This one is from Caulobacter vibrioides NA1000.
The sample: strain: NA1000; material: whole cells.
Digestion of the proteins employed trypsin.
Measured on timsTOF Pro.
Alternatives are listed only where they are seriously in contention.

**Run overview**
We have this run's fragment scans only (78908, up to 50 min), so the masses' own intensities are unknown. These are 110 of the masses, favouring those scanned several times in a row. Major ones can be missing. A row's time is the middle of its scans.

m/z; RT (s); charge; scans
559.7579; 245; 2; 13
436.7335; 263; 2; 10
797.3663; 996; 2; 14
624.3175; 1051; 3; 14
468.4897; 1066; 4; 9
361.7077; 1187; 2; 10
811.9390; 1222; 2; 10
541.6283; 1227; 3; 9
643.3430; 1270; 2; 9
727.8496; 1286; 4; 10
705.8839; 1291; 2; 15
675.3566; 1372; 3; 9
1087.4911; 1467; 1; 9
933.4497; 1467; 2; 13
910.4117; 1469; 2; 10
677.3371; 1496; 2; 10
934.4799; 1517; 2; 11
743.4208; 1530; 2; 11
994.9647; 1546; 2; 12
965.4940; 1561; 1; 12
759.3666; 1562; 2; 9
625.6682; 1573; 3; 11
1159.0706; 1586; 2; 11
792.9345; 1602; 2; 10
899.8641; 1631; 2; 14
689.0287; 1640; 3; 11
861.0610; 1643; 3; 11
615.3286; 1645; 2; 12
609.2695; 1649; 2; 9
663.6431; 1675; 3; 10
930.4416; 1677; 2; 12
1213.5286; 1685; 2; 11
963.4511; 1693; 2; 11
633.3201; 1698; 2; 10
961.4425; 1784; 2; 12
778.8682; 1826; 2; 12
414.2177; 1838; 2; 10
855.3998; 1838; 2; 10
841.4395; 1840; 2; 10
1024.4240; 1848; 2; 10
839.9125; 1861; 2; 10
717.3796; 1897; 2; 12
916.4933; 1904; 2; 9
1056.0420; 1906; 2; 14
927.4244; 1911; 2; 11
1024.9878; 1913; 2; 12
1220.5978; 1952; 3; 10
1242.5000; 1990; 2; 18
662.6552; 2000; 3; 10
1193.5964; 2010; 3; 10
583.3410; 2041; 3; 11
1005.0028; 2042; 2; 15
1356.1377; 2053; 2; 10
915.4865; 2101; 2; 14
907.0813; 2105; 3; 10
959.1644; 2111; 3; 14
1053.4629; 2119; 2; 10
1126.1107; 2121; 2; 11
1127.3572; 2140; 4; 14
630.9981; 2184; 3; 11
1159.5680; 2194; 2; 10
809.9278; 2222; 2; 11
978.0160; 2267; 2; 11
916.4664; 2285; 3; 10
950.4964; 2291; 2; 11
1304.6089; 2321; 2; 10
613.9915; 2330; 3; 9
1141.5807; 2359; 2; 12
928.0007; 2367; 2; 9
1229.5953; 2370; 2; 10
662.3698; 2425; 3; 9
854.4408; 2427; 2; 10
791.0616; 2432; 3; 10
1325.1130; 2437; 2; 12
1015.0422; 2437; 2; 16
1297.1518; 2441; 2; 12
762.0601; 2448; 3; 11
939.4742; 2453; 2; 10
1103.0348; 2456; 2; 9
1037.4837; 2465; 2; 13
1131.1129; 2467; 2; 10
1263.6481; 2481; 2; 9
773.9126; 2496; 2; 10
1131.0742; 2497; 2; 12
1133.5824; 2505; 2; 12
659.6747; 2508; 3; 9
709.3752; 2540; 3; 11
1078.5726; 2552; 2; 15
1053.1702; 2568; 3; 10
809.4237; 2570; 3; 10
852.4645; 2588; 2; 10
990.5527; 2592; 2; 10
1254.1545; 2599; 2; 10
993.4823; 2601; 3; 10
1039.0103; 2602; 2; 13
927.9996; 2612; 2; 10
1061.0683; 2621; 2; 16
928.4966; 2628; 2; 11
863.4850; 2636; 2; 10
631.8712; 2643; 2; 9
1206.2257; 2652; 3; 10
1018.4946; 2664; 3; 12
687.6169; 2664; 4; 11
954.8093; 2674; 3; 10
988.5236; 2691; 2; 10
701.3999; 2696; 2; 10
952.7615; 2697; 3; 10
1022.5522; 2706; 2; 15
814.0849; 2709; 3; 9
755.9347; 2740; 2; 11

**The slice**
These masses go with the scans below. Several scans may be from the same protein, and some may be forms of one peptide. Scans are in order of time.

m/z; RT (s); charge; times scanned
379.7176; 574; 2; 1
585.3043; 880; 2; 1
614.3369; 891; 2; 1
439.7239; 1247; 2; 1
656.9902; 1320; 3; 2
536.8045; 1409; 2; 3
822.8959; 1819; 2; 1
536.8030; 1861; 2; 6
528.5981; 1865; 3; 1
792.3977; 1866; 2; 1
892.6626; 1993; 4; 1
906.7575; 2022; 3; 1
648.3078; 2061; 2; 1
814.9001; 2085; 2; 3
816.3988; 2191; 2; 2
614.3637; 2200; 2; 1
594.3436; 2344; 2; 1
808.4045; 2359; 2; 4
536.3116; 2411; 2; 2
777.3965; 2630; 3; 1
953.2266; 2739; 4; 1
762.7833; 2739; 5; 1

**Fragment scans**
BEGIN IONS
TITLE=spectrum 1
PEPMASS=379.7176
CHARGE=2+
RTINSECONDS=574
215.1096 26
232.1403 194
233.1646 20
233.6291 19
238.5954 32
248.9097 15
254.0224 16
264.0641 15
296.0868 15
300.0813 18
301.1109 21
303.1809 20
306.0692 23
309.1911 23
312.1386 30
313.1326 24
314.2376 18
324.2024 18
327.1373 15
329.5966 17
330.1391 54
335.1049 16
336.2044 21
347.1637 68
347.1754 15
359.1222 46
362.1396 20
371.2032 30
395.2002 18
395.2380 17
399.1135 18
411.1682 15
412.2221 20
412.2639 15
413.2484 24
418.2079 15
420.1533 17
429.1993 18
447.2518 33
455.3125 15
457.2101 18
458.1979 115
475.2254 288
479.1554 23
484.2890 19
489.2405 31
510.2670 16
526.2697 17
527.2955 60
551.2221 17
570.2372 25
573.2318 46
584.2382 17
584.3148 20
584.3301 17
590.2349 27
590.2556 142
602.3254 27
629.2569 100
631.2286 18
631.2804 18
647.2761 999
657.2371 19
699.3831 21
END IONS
Fragment matches: [(232.1403, "y2"), (347.1637, "y3"), (527.2955, "b5"), (330.1391, "y3-NH3"), (489.2405, "y5"), (371.2032, "precursor-NH3^2"), (602.3254, "y6"), (215.1096, "y2-NH3"), (584.3148, "b6"), (324.2024, "b3-NH3"), (395.2380, "b4-NH3"), (510.2670, "b5-NH3"), (418.2079, "y4"), (412.2639, "b4")]
Top hit: RLAADGR
Conf.: high
Protein: N-acetylmuramate alpha-1-phosphate uridylyltransferase (murU, Q9A2M1)

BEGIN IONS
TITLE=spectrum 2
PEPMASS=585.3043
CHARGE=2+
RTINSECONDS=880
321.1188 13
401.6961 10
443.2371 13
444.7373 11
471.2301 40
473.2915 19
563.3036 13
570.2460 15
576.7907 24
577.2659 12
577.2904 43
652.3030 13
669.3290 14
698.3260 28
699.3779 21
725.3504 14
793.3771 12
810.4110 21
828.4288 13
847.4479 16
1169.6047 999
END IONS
Fragment matches: [(1169.6047, "precursor"), (471.2301, "b4"), (576.7907, "precursor-NH3^2"), (699.3779, "y6"), (810.4110, "b7"), (473.2915, "y4"), (443.2371, "a4"), (828.4288, "y7"), (793.3771, "b7-NH3")]
Top hit: RANEPELQGR
Conf.: fairly high
Protein: histidine kinase (ntrY, A0A0H3C8W0)

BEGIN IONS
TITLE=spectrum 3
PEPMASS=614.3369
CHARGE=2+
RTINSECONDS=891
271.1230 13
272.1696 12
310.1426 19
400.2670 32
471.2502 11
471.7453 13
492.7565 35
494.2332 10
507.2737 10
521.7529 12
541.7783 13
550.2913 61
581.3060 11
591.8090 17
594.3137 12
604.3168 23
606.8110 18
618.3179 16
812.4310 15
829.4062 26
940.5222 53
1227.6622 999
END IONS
Fragment matches: [(1227.6622, "precursor"), (940.5222, "y8"), (492.7565, "b8^2"), (400.2670, "y3"), (271.1230, "b2-NH3")]
Top hit: MRPLTNDRPK
Conf.: fairly high
Protein: N-acetylmuramate alpha-1-phosphate uridylyltransferase (murU, Q9A2M1)

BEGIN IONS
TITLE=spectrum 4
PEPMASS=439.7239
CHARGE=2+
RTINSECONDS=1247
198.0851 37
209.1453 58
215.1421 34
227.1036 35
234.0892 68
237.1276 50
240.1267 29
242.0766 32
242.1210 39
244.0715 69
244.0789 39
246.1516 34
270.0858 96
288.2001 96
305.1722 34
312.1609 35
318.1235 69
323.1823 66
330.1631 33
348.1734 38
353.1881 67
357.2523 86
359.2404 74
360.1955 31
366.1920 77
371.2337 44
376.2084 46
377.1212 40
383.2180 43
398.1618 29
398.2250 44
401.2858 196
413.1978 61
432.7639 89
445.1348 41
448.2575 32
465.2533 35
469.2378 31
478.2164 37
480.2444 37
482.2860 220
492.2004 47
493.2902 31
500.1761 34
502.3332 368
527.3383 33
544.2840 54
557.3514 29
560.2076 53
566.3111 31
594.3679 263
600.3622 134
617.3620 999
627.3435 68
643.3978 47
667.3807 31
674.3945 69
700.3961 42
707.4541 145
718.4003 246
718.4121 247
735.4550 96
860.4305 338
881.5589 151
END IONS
Fragment matches: [(617.3620, "y5"), (502.3332, "y4"), (718.4121, "y6"), (401.2858, "y3"), (288.2001, "y2"), (244.0715, "b2-H2O"), (234.0892, "a2"), (700.3961, "y6-H2O"), (330.1631, "internal-DTI")]
Top hit: C(cam)TDTIIR
Conf.: high
Protein: histidine kinase (ntrY, A0A0H3C8W0)

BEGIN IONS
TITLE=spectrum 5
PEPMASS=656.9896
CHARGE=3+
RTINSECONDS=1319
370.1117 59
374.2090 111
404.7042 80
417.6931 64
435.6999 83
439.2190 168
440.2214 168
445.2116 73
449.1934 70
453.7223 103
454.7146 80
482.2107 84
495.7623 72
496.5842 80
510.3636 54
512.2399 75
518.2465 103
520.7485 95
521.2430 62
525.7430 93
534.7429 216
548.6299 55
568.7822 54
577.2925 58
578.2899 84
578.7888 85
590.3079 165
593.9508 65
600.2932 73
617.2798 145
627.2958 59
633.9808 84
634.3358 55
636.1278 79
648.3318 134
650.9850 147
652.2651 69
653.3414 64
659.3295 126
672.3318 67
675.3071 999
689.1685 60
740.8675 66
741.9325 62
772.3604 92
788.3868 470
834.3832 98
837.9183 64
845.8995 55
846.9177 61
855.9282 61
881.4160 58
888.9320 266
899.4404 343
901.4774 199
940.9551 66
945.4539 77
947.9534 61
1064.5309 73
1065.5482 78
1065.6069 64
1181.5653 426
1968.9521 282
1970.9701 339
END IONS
Fragment matches: [(675.3071, "y6"), (788.3868, "y7"), (1181.5653, "b11"), (1968.9521, "precursor"), (888.9320, "b17-H2O^2"), (534.7429, "b10^2"), (901.4774, "y8"), (650.9850, "precursor-H2O^3"), (374.2090, "y3"), (834.3832, "b8"), (525.7430, "b10-H2O^2"), (1064.5309, "y9"), (672.3318, "y12^2"), (740.8675, "b14^2"), (940.9551, "y17-NH3^2"), (417.6931, "b8^2"), (846.9177, "y15-NH3^2")]
Top hit: ATSQTHAHAYLLGEDQAR
Conf.: fairly high
Protein: Phosphoribosylformylglycinamidine synthase subunit PurL (purL, Q9A5F0)

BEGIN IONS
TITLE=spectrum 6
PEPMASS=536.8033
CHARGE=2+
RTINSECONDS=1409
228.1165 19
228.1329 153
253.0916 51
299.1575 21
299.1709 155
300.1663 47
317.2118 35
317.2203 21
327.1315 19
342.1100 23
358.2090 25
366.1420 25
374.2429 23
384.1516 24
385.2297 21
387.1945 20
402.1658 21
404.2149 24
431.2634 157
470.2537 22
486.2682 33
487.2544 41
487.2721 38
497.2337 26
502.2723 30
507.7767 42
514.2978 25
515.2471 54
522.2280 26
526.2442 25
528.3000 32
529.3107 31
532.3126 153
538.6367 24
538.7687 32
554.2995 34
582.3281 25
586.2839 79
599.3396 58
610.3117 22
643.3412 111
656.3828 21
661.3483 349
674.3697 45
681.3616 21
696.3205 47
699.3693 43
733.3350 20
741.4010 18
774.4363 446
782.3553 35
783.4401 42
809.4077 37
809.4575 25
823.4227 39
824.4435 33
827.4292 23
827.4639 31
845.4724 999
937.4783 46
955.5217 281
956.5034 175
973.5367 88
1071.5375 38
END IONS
Fragment matches: [(845.4724, "y9"), (774.4363, "y8"), (661.3483, "y7"), (955.5217, "y10-H2O"), (956.5034, "y10-NH3"), (431.2634, "y5"), (299.1709, "b3"), (532.3126, "y6"), (228.1329, "b2"), (643.3412, "y7-H2O"), (973.5367, "y10"), (699.3693, "b7"), (487.2721, "y10^2"), (528.3000, "precursor-NH3^2"), (827.4639, "y9-H2O"), (514.2978, "y6-H2O"), (374.2429, "y4"), (317.2203, "y3"), (681.3616, "b7-H2O")]
Top hit: VQALETGGGIK
Conf.: high
Protein: N-acetylmuramate alpha-1-phosphate uridylyltransferase (murU, Q9A2M1)

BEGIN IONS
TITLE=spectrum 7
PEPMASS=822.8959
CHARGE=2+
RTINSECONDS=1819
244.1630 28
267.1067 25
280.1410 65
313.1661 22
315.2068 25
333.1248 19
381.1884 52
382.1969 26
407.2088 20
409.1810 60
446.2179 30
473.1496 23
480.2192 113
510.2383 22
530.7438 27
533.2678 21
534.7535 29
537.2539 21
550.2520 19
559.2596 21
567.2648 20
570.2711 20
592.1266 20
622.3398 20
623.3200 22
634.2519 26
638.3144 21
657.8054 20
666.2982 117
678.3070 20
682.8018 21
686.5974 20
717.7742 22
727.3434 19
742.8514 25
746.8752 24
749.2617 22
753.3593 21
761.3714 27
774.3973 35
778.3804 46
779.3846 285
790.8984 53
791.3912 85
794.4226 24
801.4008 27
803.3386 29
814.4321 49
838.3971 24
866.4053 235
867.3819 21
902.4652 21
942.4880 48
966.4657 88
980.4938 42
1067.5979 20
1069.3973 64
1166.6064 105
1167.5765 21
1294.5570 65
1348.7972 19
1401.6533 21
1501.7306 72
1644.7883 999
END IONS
Fragment matches: [(1644.7883, "precursor"), (779.3846, "b7"), (866.4053, "y8"), (666.2982, "b6"), (480.2192, "b5"), (280.1410, "b3"), (409.1810, "b4"), (790.8984, "precursor-CH4SO^2"), (381.1884, "b7-H2O^2"), (778.3804, "y14-H2O^2"), (244.1630, "y2"), (761.3714, "b7-H2O"), (315.2068, "y3"), (742.8514, "y13-H2O^2")]
Top hit: AAHEAWLPGYM(ox)SAPK
Conf.: fairly high
Lower-ranked matches: AAHEAWLP(ox)GYMSAPK, very low
Same sequence; the site is what is uncertain.
Protein: Phosphoribosylformylglycinamidine synthase subunit PurL (purL, Q9A5F0)

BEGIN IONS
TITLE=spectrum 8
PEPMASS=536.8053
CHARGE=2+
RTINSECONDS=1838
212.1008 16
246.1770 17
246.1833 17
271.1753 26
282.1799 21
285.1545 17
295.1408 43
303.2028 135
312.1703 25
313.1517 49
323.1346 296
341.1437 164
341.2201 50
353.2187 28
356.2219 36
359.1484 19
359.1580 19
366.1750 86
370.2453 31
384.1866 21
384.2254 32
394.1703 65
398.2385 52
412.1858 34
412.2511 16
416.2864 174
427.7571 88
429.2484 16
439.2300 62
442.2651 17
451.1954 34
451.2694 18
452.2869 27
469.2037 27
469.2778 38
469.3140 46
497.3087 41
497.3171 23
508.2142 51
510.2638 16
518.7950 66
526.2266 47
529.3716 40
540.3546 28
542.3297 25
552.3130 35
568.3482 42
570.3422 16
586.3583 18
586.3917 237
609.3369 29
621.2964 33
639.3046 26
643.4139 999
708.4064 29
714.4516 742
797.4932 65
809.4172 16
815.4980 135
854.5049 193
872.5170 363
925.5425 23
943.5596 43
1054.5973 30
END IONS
Fragment matches: [(643.4139, "y7"), (714.4516, "y8"), (872.5170, "y10"), (586.3917, "y6"), (854.5049, "y10-H2O"), (416.2864, "y4"), (341.1437, "b4-H2O"), (815.4980, "y9"), (303.2028, "y3"), (427.7571, "y10-H2O^2"), (797.4932, "y9-H2O"), (341.2201, "internal-GGLL"), (526.2266, "b7-H2O"), (943.5596, "y11"), (529.3716, "y5"), (412.1858, "b5-H2O"), (469.2037, "b6-H2O"), (639.3046, "b8-H2O"), (925.5425, "y11-H2O"), (359.1580, "b4"), (246.1833, "y2"), (809.4172, "b10-H2O")]
Top hit: EAGTAGGLLGVK
Conf.: high
Protein: Nucleoside permease nupC (CCNA_02171, A0A0H3C8D8)

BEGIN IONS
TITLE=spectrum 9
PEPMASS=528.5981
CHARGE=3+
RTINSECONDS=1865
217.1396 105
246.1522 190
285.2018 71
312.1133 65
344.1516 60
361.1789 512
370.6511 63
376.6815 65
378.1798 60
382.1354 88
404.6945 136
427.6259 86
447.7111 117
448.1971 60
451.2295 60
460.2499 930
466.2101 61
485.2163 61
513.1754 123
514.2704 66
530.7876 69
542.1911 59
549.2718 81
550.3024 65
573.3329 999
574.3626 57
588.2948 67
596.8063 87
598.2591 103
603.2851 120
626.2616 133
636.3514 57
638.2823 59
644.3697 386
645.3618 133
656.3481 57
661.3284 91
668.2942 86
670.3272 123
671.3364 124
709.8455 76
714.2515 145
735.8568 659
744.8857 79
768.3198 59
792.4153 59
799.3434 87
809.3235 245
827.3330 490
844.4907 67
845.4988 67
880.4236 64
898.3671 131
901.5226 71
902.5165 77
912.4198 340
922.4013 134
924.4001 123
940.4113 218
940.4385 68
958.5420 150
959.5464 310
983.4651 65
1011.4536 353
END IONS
Fragment matches: [(573.3329, "y5"), (460.2499, "y4"), (735.8568, "y14^2"), (361.1789, "y3"), (827.3330, "b8"), (644.3697, "y6"), (1011.4536, "b10"), (912.4198, "a9"), (809.3235, "b8-H2O"), (940.4113, "b9"), (246.1522, "y2"), (958.5420, "y10"), (922.4013, "b9-H2O"), (626.2616, "b5"), (513.1754, "internal-MEDH"), (670.3272, "y13^2"), (217.1396, "a2"), (598.2591, "a5"), (661.3284, "y13-H2O^2"), (382.1354, "internal-EDH"), (596.8063, "y12-H2O^2"), (799.3434, "a8"), (901.5226, "y9"), (844.4907, "y8"), (845.4988, "y8 iso1"), (983.4651, "a10"), (370.6511, "b7^2"), (344.1516, "y3-NH3")]
Top hit: IMEDHGGSLALVDAR
Conf.: high
Protein: histidine kinase (ntrY, A0A0H3C8W0)

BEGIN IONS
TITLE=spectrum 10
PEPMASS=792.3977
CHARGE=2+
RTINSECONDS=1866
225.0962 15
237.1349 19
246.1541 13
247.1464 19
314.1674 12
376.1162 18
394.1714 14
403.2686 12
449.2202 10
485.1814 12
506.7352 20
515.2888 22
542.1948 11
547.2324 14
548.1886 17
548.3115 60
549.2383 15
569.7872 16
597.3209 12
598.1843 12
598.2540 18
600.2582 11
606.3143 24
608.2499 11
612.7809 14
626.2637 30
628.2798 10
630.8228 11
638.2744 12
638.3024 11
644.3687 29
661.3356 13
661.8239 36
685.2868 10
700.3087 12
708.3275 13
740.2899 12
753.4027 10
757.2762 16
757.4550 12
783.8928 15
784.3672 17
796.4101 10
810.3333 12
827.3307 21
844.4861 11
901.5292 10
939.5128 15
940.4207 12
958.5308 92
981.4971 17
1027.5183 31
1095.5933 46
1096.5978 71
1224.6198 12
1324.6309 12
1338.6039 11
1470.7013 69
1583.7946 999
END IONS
Same neutral mass as scan 9, at another charge and at about the same time. Shared peaks include that scan's b5, b8, b9, y2, y6, y8 and y10.
Fragment matches: [(958.5308, "y10"), (1470.7013, "y14"), (1095.5933, "y11"), (661.8239, "y13-NH3^2"), (626.2637, "b5"), (644.3687, "y6"), (827.3307, "b8"), (783.8928, "precursor-NH3^2"), (246.1541, "y2"), (661.3356, "y13-H2O^2"), (740.2899, "b7"), (757.4550, "y7"), (940.4207, "b9"), (844.4861, "y8"), (608.2499, "b5-H2O")]
Top hit: IMEDHGGSLALVDAR
Conf.: high
Protein: histidine kinase (ntrY, A0A0H3C8W0)

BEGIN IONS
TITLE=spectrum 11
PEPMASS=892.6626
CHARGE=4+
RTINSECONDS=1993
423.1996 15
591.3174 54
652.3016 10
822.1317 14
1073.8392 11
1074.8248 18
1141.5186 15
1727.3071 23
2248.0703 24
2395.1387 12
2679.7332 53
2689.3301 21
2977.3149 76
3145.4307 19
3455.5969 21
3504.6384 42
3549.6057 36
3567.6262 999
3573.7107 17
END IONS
Fragment matches: [(3567.6262, "precursor"), (2977.3149, "b28"), (591.3174, "y5"), (2248.0703, "y20"), (3145.4307, "y29"), (423.1996, "b4"), (2395.1387, "y21"), (652.3016, "b7")]
Top hit: DGIHGATM(ox)SSAEFSEDSEEKRPTVQVGDPFAEK
Conf.: low
Protein: Phosphoribosylformylglycinamidine synthase subunit PurL (purL, Q9A5F0), if the peptide is right

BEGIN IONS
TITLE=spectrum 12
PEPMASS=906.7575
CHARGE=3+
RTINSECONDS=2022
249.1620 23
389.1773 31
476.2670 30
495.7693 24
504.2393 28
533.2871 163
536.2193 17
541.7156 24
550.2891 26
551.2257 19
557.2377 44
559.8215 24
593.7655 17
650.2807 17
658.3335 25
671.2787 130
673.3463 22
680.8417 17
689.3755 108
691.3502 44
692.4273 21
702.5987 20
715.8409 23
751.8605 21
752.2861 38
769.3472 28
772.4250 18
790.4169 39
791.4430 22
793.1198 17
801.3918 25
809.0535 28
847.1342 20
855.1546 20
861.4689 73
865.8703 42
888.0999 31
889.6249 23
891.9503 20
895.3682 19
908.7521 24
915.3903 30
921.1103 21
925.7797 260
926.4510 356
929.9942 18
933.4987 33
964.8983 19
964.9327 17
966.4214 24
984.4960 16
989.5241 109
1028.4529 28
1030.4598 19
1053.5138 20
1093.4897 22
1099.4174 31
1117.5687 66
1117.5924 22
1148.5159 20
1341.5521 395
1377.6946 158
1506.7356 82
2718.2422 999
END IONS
Fragment matches: [(2718.2422, "precursor"), (1341.5521, "b11"), (926.4510, "y18-H2O^2"), (533.2871, "y5"), (1377.6946, "y14"), (671.2787, "b11^2"), (989.5241, "y11"), (689.3755, "y7"), (1506.7356, "y15"), (861.4689, "y9"), (1117.5687, "y12"), (790.4169, "y8"), (752.2861, "b6"), (1099.4174, "b9"), (476.2670, "y4"), (550.2891, "y12-H2O^2"), (1093.4897, "b20^2"), (891.9503, "y17^2"), (1148.5159, "b10-CH4SO"), (964.8983, "b17^2"), (772.4250, "y8-H2O"), (680.8417, "y14-NH3^2")]
Top hit: M(ox)ESHNHPSYIEPYQGAATGVGGIMR
Conf.: high
Protein: Phosphoribosylformylglycinamidine synthase subunit PurL (purL, Q9A5F0)

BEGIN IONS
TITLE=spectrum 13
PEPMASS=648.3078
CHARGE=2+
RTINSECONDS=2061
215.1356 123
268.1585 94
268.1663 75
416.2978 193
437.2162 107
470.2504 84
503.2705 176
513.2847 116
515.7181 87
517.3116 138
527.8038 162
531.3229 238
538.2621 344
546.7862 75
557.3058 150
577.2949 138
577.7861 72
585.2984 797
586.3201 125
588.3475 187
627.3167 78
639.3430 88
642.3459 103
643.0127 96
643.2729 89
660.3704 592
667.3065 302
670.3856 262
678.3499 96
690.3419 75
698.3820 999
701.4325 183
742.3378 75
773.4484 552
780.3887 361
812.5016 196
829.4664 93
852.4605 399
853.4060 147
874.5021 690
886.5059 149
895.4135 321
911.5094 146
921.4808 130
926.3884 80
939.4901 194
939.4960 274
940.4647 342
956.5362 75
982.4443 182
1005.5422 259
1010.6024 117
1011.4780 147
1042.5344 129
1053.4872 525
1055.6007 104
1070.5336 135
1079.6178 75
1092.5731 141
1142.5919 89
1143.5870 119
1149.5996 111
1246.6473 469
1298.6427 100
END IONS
Fragment matches: [(1053.4872, "y9"), (780.3887, "y6"), (538.2621, "y4"), (895.4135, "y7"), (667.3065, "y5"), (982.4443, "y8"), (215.1356, "a2"), (437.2162, "y3")]
Top hit: EIASDLETFDR
Conf.: high
Protein: histidine kinase (ntrY, A0A0H3C8W0)
Probable second peptide in the scan: LREGELPGSMTLEDLKR, 3+, precursor 648.68. Ions: y3 416.2978, y4 531.3229, b5 585.2984, y5 660.3704, b6 698.3820, y6 773.4484, b8 852.4605, y7 874.5021, b9 939.4901, y8 1005.5422, b10 1070.5336, y9 1092.5731, y10 1149.5996, y11 1246.6473

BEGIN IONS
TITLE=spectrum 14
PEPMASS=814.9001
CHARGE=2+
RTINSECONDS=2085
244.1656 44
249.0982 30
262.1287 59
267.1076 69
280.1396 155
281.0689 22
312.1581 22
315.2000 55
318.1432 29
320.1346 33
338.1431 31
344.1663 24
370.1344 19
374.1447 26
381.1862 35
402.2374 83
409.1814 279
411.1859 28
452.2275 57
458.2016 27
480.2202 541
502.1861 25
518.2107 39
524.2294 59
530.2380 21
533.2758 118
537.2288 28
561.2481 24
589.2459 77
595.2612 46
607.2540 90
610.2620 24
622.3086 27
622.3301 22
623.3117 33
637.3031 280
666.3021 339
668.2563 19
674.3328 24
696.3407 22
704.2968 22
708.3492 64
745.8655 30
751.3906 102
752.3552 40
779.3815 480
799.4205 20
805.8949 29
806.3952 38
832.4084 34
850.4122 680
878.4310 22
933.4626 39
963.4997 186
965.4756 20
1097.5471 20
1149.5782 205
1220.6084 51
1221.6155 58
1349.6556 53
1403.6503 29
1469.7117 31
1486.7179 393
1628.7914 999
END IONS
Relative to scan 7, this peptide measures about 15.99 Da lighter. Shared peaks include scan 7's b3, b4, b5, b6, b7, y2 and y3. Moved by the same mass: scan 7's y8 to 850.4122.
Fragment matches: [(1628.7914, "precursor"), (850.4122, "y8"), (480.2202, "b5"), (779.3815, "b7"), (1486.7179, "y13"), (666.3021, "b6"), (409.1814, "b4"), (1149.5782, "y10"), (963.4997, "y9"), (280.1396, "b3"), (533.2758, "y5"), (751.3906, "a7"), (607.2540, "internal-PGYMSA"), (402.2374, "y4"), (267.1076, "internal-HE"), (524.2294, "internal-HEAW"), (262.1287, "b3-H2O"), (1221.6155, "y11 iso1"), (452.2275, "a5"), (315.2000, "y3"), (1349.6556, "y12"), (1220.6084, "y11"), (244.1656, "y2"), (933.4626, "b9"), (806.3952, "precursor-NH3^2"), (381.1862, "b7-H2O^2"), (832.4084, "y8-H2O"), (320.1346, "internal-AHE-H2O"), (338.1431, "internal-AHE"), (1469.7117, "y13-NH3"), (249.0982, "internal-HE-H2O"), (805.8949, "precursor-H2O^2"), (318.1432, "internal-PGY"), (696.3407, "y6")]
Top hit: AAHEAWLPGYMSAPK
Conf.: high
Protein: Phosphoribosylformylglycinamidine synthase subunit PurL (purL, Q9A5F0)

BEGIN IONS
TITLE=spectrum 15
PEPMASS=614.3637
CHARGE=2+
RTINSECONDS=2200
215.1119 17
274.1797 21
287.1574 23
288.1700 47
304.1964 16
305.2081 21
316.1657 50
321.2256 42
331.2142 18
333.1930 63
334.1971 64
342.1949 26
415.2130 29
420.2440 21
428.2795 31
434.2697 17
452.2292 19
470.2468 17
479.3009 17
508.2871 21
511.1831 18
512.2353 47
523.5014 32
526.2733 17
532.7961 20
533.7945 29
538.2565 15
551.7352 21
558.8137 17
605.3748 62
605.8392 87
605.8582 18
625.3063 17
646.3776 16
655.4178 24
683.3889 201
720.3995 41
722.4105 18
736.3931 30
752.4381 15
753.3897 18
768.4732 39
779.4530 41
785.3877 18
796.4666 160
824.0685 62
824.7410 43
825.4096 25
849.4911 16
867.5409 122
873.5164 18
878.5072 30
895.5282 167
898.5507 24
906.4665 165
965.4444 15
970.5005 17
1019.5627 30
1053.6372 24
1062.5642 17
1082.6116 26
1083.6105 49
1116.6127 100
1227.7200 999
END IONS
Fragment matches: [(1227.7200, "precursor"), (683.3889, "b6"), (895.5282, "b8"), (796.4666, "b7"), (867.5409, "a8"), (333.1930, "y2"), (316.1657, "y2-NH3"), (779.4530, "b7-NH3"), (768.4732, "a7"), (878.5072, "b8-NH3"), (342.1949, "b6^2"), (532.7961, "b9-NH3^2"), (605.8582, "precursor-NH3^2")]
Top hit: RQEVLGLVWK
Conf.: fairly high
Protein: Nucleoside permease nupC (CCNA_02171, A0A0H3C8D8)

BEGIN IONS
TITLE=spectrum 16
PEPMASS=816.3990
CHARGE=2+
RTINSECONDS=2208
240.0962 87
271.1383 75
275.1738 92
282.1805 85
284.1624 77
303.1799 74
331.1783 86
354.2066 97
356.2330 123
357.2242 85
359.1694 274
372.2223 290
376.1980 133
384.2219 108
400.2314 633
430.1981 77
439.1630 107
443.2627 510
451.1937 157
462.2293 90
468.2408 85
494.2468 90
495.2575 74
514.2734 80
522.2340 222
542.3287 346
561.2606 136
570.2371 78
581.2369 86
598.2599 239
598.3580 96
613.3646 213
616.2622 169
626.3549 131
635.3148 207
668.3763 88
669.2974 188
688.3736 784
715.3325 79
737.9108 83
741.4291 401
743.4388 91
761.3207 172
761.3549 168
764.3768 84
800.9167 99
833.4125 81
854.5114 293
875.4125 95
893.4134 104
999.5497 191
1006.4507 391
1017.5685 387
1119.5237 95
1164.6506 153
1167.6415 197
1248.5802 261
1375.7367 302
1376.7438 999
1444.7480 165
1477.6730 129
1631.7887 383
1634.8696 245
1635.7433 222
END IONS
Fragment matches: [(400.2314, "y3"), (1006.4507, "y8"), (1631.7887, "precursor"), (1248.5802, "y10"), (761.3549, "y6"), (626.3549, "b7"), (356.2330, "a5"), (384.2219, "b5"), (598.3580, "a7"), (1119.5237, "y9"), (271.1383, "b4"), (303.1799, "y2"), (495.2575, "b6-H2O")]
Top hit: GGVGIELNMDM(ox)VPQR
Conf.: fairly high
Lower-ranked matches: GGVGIELNM(ox)DMVPQR, very low
Same sequence; the site is what is uncertain.
Protein: Phosphoribosylformylglycinamidine synthase subunit PurL (purL, Q9A5F0)
Probable second peptide in the scan: EQPNFYIQAVAPGAK, 2+, precursor 816.92. Ions: y3 275.1738, y4 372.2223, y5 443.2627, y6 542.3287, y7 613.3646, y8 741.4291, y9 854.5114, y11 1164.6506, y13 1375.7367

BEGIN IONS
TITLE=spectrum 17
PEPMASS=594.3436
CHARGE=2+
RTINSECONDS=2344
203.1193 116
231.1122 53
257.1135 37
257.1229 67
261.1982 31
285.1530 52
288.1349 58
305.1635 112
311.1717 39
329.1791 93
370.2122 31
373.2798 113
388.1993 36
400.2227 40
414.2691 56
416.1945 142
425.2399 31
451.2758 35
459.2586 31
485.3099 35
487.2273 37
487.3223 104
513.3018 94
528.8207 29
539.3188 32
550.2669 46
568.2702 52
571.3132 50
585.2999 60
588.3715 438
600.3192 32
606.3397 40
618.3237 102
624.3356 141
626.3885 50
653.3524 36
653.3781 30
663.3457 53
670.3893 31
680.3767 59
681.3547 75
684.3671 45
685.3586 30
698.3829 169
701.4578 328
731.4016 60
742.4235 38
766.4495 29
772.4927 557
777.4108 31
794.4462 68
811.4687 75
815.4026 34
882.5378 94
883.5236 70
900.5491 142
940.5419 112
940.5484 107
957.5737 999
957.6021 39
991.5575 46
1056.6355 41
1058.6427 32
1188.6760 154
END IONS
Fragment matches: [(957.5737, "y9"), (772.4927, "y7"), (588.3715, "y5"), (701.4578, "y6"), (416.1945, "b4"), (900.5491, "y8"), (203.1193, "a2"), (373.2798, "y3"), (940.5484, "y9-NH3"), (487.3223, "y4"), (882.5378, "y8-H2O"), (329.1791, "internal-LTN"), (883.5236, "y8-NH3"), (257.1229, "internal-GQA"), (288.1349, "b3"), (231.1122, "b2"), (285.1530, "internal-VGQ"), (1056.6355, "y10"), (311.1717, "internal-LTN-H2O"), (487.2273, "b5"), (388.1993, "a4"), (815.4026, "b8"), (600.3192, "b6"), (528.8207, "y10^2")]
Top hit: MVGQALTNILK
Conf.: high
Protein: histidine kinase (ntrY, A0A0H3C8W0)

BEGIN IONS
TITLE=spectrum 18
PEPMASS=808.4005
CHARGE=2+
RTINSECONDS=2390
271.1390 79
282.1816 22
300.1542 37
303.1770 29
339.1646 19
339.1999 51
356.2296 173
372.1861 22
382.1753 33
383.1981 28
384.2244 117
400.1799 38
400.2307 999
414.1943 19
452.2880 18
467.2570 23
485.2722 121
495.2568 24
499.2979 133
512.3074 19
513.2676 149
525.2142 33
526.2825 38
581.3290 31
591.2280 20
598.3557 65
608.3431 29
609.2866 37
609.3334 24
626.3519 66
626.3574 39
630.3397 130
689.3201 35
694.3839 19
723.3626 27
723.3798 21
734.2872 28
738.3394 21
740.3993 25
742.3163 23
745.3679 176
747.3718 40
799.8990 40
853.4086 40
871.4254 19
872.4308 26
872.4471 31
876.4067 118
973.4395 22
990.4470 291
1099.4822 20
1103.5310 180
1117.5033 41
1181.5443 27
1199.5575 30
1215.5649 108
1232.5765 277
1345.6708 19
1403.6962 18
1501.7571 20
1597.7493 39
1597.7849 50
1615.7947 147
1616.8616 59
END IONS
Against scan 16, the neutral mass is about 16.00 Da lighter. Shared peaks include scan 16's b4, b5, b7, y2 and y3. Shifted by that mass: that scan's y6 to 745.3679, y8 to 990.4470, y9 to 1103.5310, y10 to 1232.5765.
Fragment matches: [(400.2307, "y3"), (990.4470, "y8"), (1232.5765, "y10"), (1103.5310, "y9"), (745.3679, "y6"), (356.2296, "a5"), (513.2676, "b6"), (1615.7947, "precursor"), (499.2979, "y4"), (630.3397, "y5"), (485.2722, "a6"), (876.4067, "y7"), (384.2244, "b5"), (1215.5649, "y10-NH3"), (271.1390, "b4"), (626.3519, "b7"), (598.3557, "a7"), (1117.5033, "b11"), (300.1542, "internal-GIE"), (1199.5575, "b12-NH3"), (608.3431, "b7-H2O"), (303.1770, "y2"), (383.1981, "y3-NH3"), (723.3626, "b8-NH3"), (740.3993, "b8"), (495.2568, "b6-H2O"), (1501.7571, "y13"), (1099.4822, "b11-H2O"), (1345.6708, "y11"), (871.4254, "b9")]
Top hit: GGVGIELNMDMVPQR
Conf.: high
Protein: Phosphoribosylformylglycinamidine synthase subunit PurL (purL, Q9A5F0)

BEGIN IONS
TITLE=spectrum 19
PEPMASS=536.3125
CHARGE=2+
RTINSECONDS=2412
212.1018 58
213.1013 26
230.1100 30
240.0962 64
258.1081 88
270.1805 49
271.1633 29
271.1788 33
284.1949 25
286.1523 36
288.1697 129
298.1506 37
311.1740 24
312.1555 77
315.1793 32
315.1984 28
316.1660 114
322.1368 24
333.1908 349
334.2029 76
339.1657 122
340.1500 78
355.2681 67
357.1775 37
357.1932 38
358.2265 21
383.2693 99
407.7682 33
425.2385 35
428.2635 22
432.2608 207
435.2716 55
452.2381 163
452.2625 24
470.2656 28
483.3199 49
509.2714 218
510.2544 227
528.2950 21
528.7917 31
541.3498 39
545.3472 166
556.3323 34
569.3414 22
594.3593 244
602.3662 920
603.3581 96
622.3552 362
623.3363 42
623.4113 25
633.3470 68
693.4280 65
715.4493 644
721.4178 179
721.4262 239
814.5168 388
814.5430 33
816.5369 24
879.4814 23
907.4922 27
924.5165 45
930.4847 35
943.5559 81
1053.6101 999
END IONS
Fragment matches: [(602.3662, "y5"), (715.4493, "y6"), (814.5168, "y7"), (622.3552, "b6-H2O"), (333.1908, "y2"), (721.4262, "b7-H2O"), (510.2544, "b5-NH3"), (509.2714, "b5-H2O"), (432.2608, "y3"), (545.3472, "y4"), (339.1657, "b3-H2O"), (316.1660, "y2-NH3"), (258.1081, "b2"), (943.5559, "y8"), (340.1500, "b3-NH3"), (240.0962, "b2-H2O"), (270.1805, "internal-VLG"), (623.3363, "b6-NH3"), (357.1775, "b3"), (286.1523, "internal-VW"), (407.7682, "y7^2"), (315.1793, "y2-H2O"), (230.1100, "a2"), (470.2656, "b4"), (907.4922, "b8-H2O"), (284.1949, "internal-LGL"), (358.2265, "y6^2")]
Top hit: QEVLGLVWK
Conf.: high
Protein: Nucleoside permease nupC (CCNA_02171, A0A0H3C8D8)

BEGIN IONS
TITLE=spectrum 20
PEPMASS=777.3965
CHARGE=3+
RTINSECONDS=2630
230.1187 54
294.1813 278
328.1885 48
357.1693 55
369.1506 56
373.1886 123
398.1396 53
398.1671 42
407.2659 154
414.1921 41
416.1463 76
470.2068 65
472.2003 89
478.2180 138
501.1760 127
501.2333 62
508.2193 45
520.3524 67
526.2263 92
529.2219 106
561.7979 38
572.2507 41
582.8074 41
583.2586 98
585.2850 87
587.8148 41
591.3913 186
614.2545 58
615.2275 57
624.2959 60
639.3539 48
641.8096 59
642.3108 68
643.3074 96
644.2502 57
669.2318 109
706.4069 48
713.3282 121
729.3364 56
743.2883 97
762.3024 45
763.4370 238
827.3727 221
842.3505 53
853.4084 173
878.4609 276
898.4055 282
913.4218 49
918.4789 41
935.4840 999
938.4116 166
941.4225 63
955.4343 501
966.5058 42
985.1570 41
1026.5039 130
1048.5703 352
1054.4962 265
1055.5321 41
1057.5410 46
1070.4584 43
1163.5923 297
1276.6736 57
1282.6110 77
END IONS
Fragment matches: [(935.4840, "y9"), (955.4343, "b10"), (1048.5703, "y10"), (1163.5923, "y11"), (898.4055, "b9"), (294.1813, "y2"), (878.4609, "y8"), (1054.4962, "b11"), (763.4370, "y7"), (827.3727, "b8"), (591.3913, "y5"), (938.4116, "b10-NH3"), (407.2659, "y3"), (1026.5039, "a11"), (373.1886, "b3"), (713.3282, "b7"), (526.2263, "internal-PGENAG"), (1282.6110, "b13"), (520.3524, "y4"), (1276.6736, "y12"), (328.1885, "internal-VID"), (706.4069, "y6"), (398.1671, "internal-PGEN")]
Top hit: VIC(cam)GPGENAGVIDIGDGDAIIFK
Conf.: high
Protein: Phosphoribosylformylglycinamidine synthase subunit PurL (purL, Q9A5F0)

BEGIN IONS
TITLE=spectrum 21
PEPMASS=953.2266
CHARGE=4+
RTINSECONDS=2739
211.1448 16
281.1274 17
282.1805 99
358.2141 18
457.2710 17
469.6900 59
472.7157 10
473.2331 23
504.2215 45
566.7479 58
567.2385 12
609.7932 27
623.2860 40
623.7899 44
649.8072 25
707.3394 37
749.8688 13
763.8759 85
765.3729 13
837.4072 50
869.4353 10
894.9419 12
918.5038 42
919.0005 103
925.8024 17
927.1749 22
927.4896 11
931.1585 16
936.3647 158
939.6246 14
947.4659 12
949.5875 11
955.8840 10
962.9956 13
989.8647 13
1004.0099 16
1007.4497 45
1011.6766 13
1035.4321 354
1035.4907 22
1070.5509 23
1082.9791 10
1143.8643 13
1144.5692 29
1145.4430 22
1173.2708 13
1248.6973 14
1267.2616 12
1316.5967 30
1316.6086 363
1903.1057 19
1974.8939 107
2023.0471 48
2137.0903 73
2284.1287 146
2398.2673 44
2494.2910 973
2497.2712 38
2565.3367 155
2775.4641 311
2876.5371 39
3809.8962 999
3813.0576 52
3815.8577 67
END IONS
Fragment matches: [(3809.8962, "precursor"), (2494.2910, "y21"), (1316.6086, "b12"), (1035.4321, "b9"), (2775.4641, "y24"), (936.3647, "b8"), (2565.3367, "y22"), (2284.1287, "y19"), (1974.8939, "b18"), (282.1805, "internal-PLA"), (763.8759, "b14^2"), (2137.0903, "y18"), (566.7479, "b10^2"), (837.4072, "b15^2"), (623.7899, "b11^2 iso1"), (918.5038, "y15^2"), (623.2860, "b11^2"), (707.3394, "b13^2"), (649.8072, "b12-H2O^2"), (358.2141, "internal-PLF"), (211.1448, "internal-PL")]
Top hit: HHGETVC(cam)DVPLAPLFDDAPLYDRPWVQPALQPR
Conf.: fairly high
Protein: Phosphoribosylformylglycinamidine synthase subunit PurL (purL, Q9A5F0)

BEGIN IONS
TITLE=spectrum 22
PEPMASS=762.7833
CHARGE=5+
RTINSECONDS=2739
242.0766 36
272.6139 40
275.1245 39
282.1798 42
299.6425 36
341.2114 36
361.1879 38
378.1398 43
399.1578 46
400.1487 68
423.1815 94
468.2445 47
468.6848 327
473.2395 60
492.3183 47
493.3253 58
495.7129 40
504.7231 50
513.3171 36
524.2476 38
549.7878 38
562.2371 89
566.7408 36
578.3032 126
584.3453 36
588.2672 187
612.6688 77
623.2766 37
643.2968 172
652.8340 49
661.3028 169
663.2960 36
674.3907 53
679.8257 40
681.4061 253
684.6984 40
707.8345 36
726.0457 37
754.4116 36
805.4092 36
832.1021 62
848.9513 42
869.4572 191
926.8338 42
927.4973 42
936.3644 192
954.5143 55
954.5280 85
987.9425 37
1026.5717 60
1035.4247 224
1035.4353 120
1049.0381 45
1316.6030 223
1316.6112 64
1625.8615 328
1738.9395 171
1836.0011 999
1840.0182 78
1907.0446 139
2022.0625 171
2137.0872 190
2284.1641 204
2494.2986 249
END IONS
Same neutral mass as scan 21, at another charge and at about the same time. The peaks in common include that scan's b8, b9, b10^2, b11^2, b12, y18, y19 and y21.
Fragment matches: [(1836.0011, "y15"), (1625.8615, "y13"), (468.6848, "b8^2"), (681.4061, "y6"), (2494.2986, "y21"), (1316.6030, "b12"), (2284.1641, "y19"), (936.3644, "b8"), (2137.0872, "y18"), (588.2672, "internal-PLFDD"), (643.2968, "b6-H2O"), (1738.9395, "y14"), (2022.0625, "y17"), (661.3028, "b6"), (1907.0446, "y16"), (1035.4353, "b9"), (562.2371, "b5"), (612.6688, "y15^3"), (832.1021, "y21^3"), (473.2395, "internal-PLFD"), (674.3907, "y11^2"), (492.3183, "internal-PLAPL"), (282.1798, "internal-PLA"), (272.6139, "b5-H2O^2"), (275.1245, "b2"), (623.2766, "b11^2"), (987.9425, "b18^2"), (513.3171, "y4"), (584.3453, "y5"), (341.2114, "y6^2"), (566.7408, "b10^2")]
Top hit: HHGETVC(cam)DVPLAPLFDDAPLYDRPWVQPALQPR
Conf.: high
Protein: Phosphoribosylformylglycinamidine synthase subunit PurL (purL, Q9A5F0)

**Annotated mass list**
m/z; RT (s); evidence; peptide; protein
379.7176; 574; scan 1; RLAADGR; murU
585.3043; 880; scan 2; RANEPELQGR; ntrY
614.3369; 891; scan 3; MRPLTNDRPK; murU
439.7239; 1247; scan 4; C(cam)TDTIIR; ntrY
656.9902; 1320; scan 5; ATSQTHAHAYLLGEDQAR; purL
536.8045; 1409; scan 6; VQALETGGGIK; murU
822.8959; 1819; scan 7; AAHEAWLPGYM(ox)SAPK (site uncertain); purL
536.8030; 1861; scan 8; EAGTAGGLLGVK; Nucleoside permease nupC (A0A0H3C8D8)
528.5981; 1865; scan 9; IMEDHGGSLALVDAR; ntrY
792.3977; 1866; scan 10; IMEDHGGSLALVDAR; ntrY
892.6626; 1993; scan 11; DGIHGATM(ox)SSAEFSEDSEEKRPTVQVGDPFAEK (uncertain); purL, if the peptide is right
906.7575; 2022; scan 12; M(ox)ESHNHPSYIEPYQGAATGVGGIMR; purL
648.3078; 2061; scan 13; EIASDLETFDR; ntrY
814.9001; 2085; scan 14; AAHEAWLPGYMSAPK; purL
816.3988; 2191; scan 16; GGVGIELNMDM(ox)VPQR (site uncertain); purL
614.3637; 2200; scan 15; RQEVLGLVWK; Nucleoside permease nupC (A0A0H3C8D8)
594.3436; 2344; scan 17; MVGQALTNILK; ntrY
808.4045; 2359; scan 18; GGVGIELNMDMVPQR; purL
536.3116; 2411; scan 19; QEVLGLVWK; Nucleoside permease nupC (A0A0H3C8D8)
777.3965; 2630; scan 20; VIC(cam)GPGENAGVIDIGDGDAIIFK; purL
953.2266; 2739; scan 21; HHGETVC(cam)DVPLAPLFDDAPLYDRPWVQPALQPR; purL
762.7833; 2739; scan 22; HHGETVC(cam)DVPLAPLFDDAPLYDRPWVQPALQPR; purL

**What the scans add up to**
- Scans 1, 3 and 6: 3 peptides of N-acetylmuramate alpha-1-phosphate uridylyltransferase (murU, Q9A2M1). These scans cover residues 19-28, 88-98 and 207-213 of its 242 residues.
- Scans 2, 4, 9, 10, 13 and 17: 5 peptides of histidine kinase (ntrY, A0A0H3C8W0). These scans cover residues 539-556, 622-632, 642-651 and 704-718 of its 747 residues.
- Scans 5, 7, 12, 14, 16, 18, 20, 21 and 22: 6 peptides of Phosphoribosylformylglycinamidine synthase subunit PurL (purL, Q9A5F0). These scans cover residues 72-119, 288-302, 359-391, 659-676 and 724-738 of its 739 residues. Scan 11 may belong here too.
- Scans 8, 15 and 19: 3 peptides of Nucleoside permease nupC (CCNA_02171, A0A0H3C8D8). These scans cover residues 324-335 and 391-400 of its 426 residues.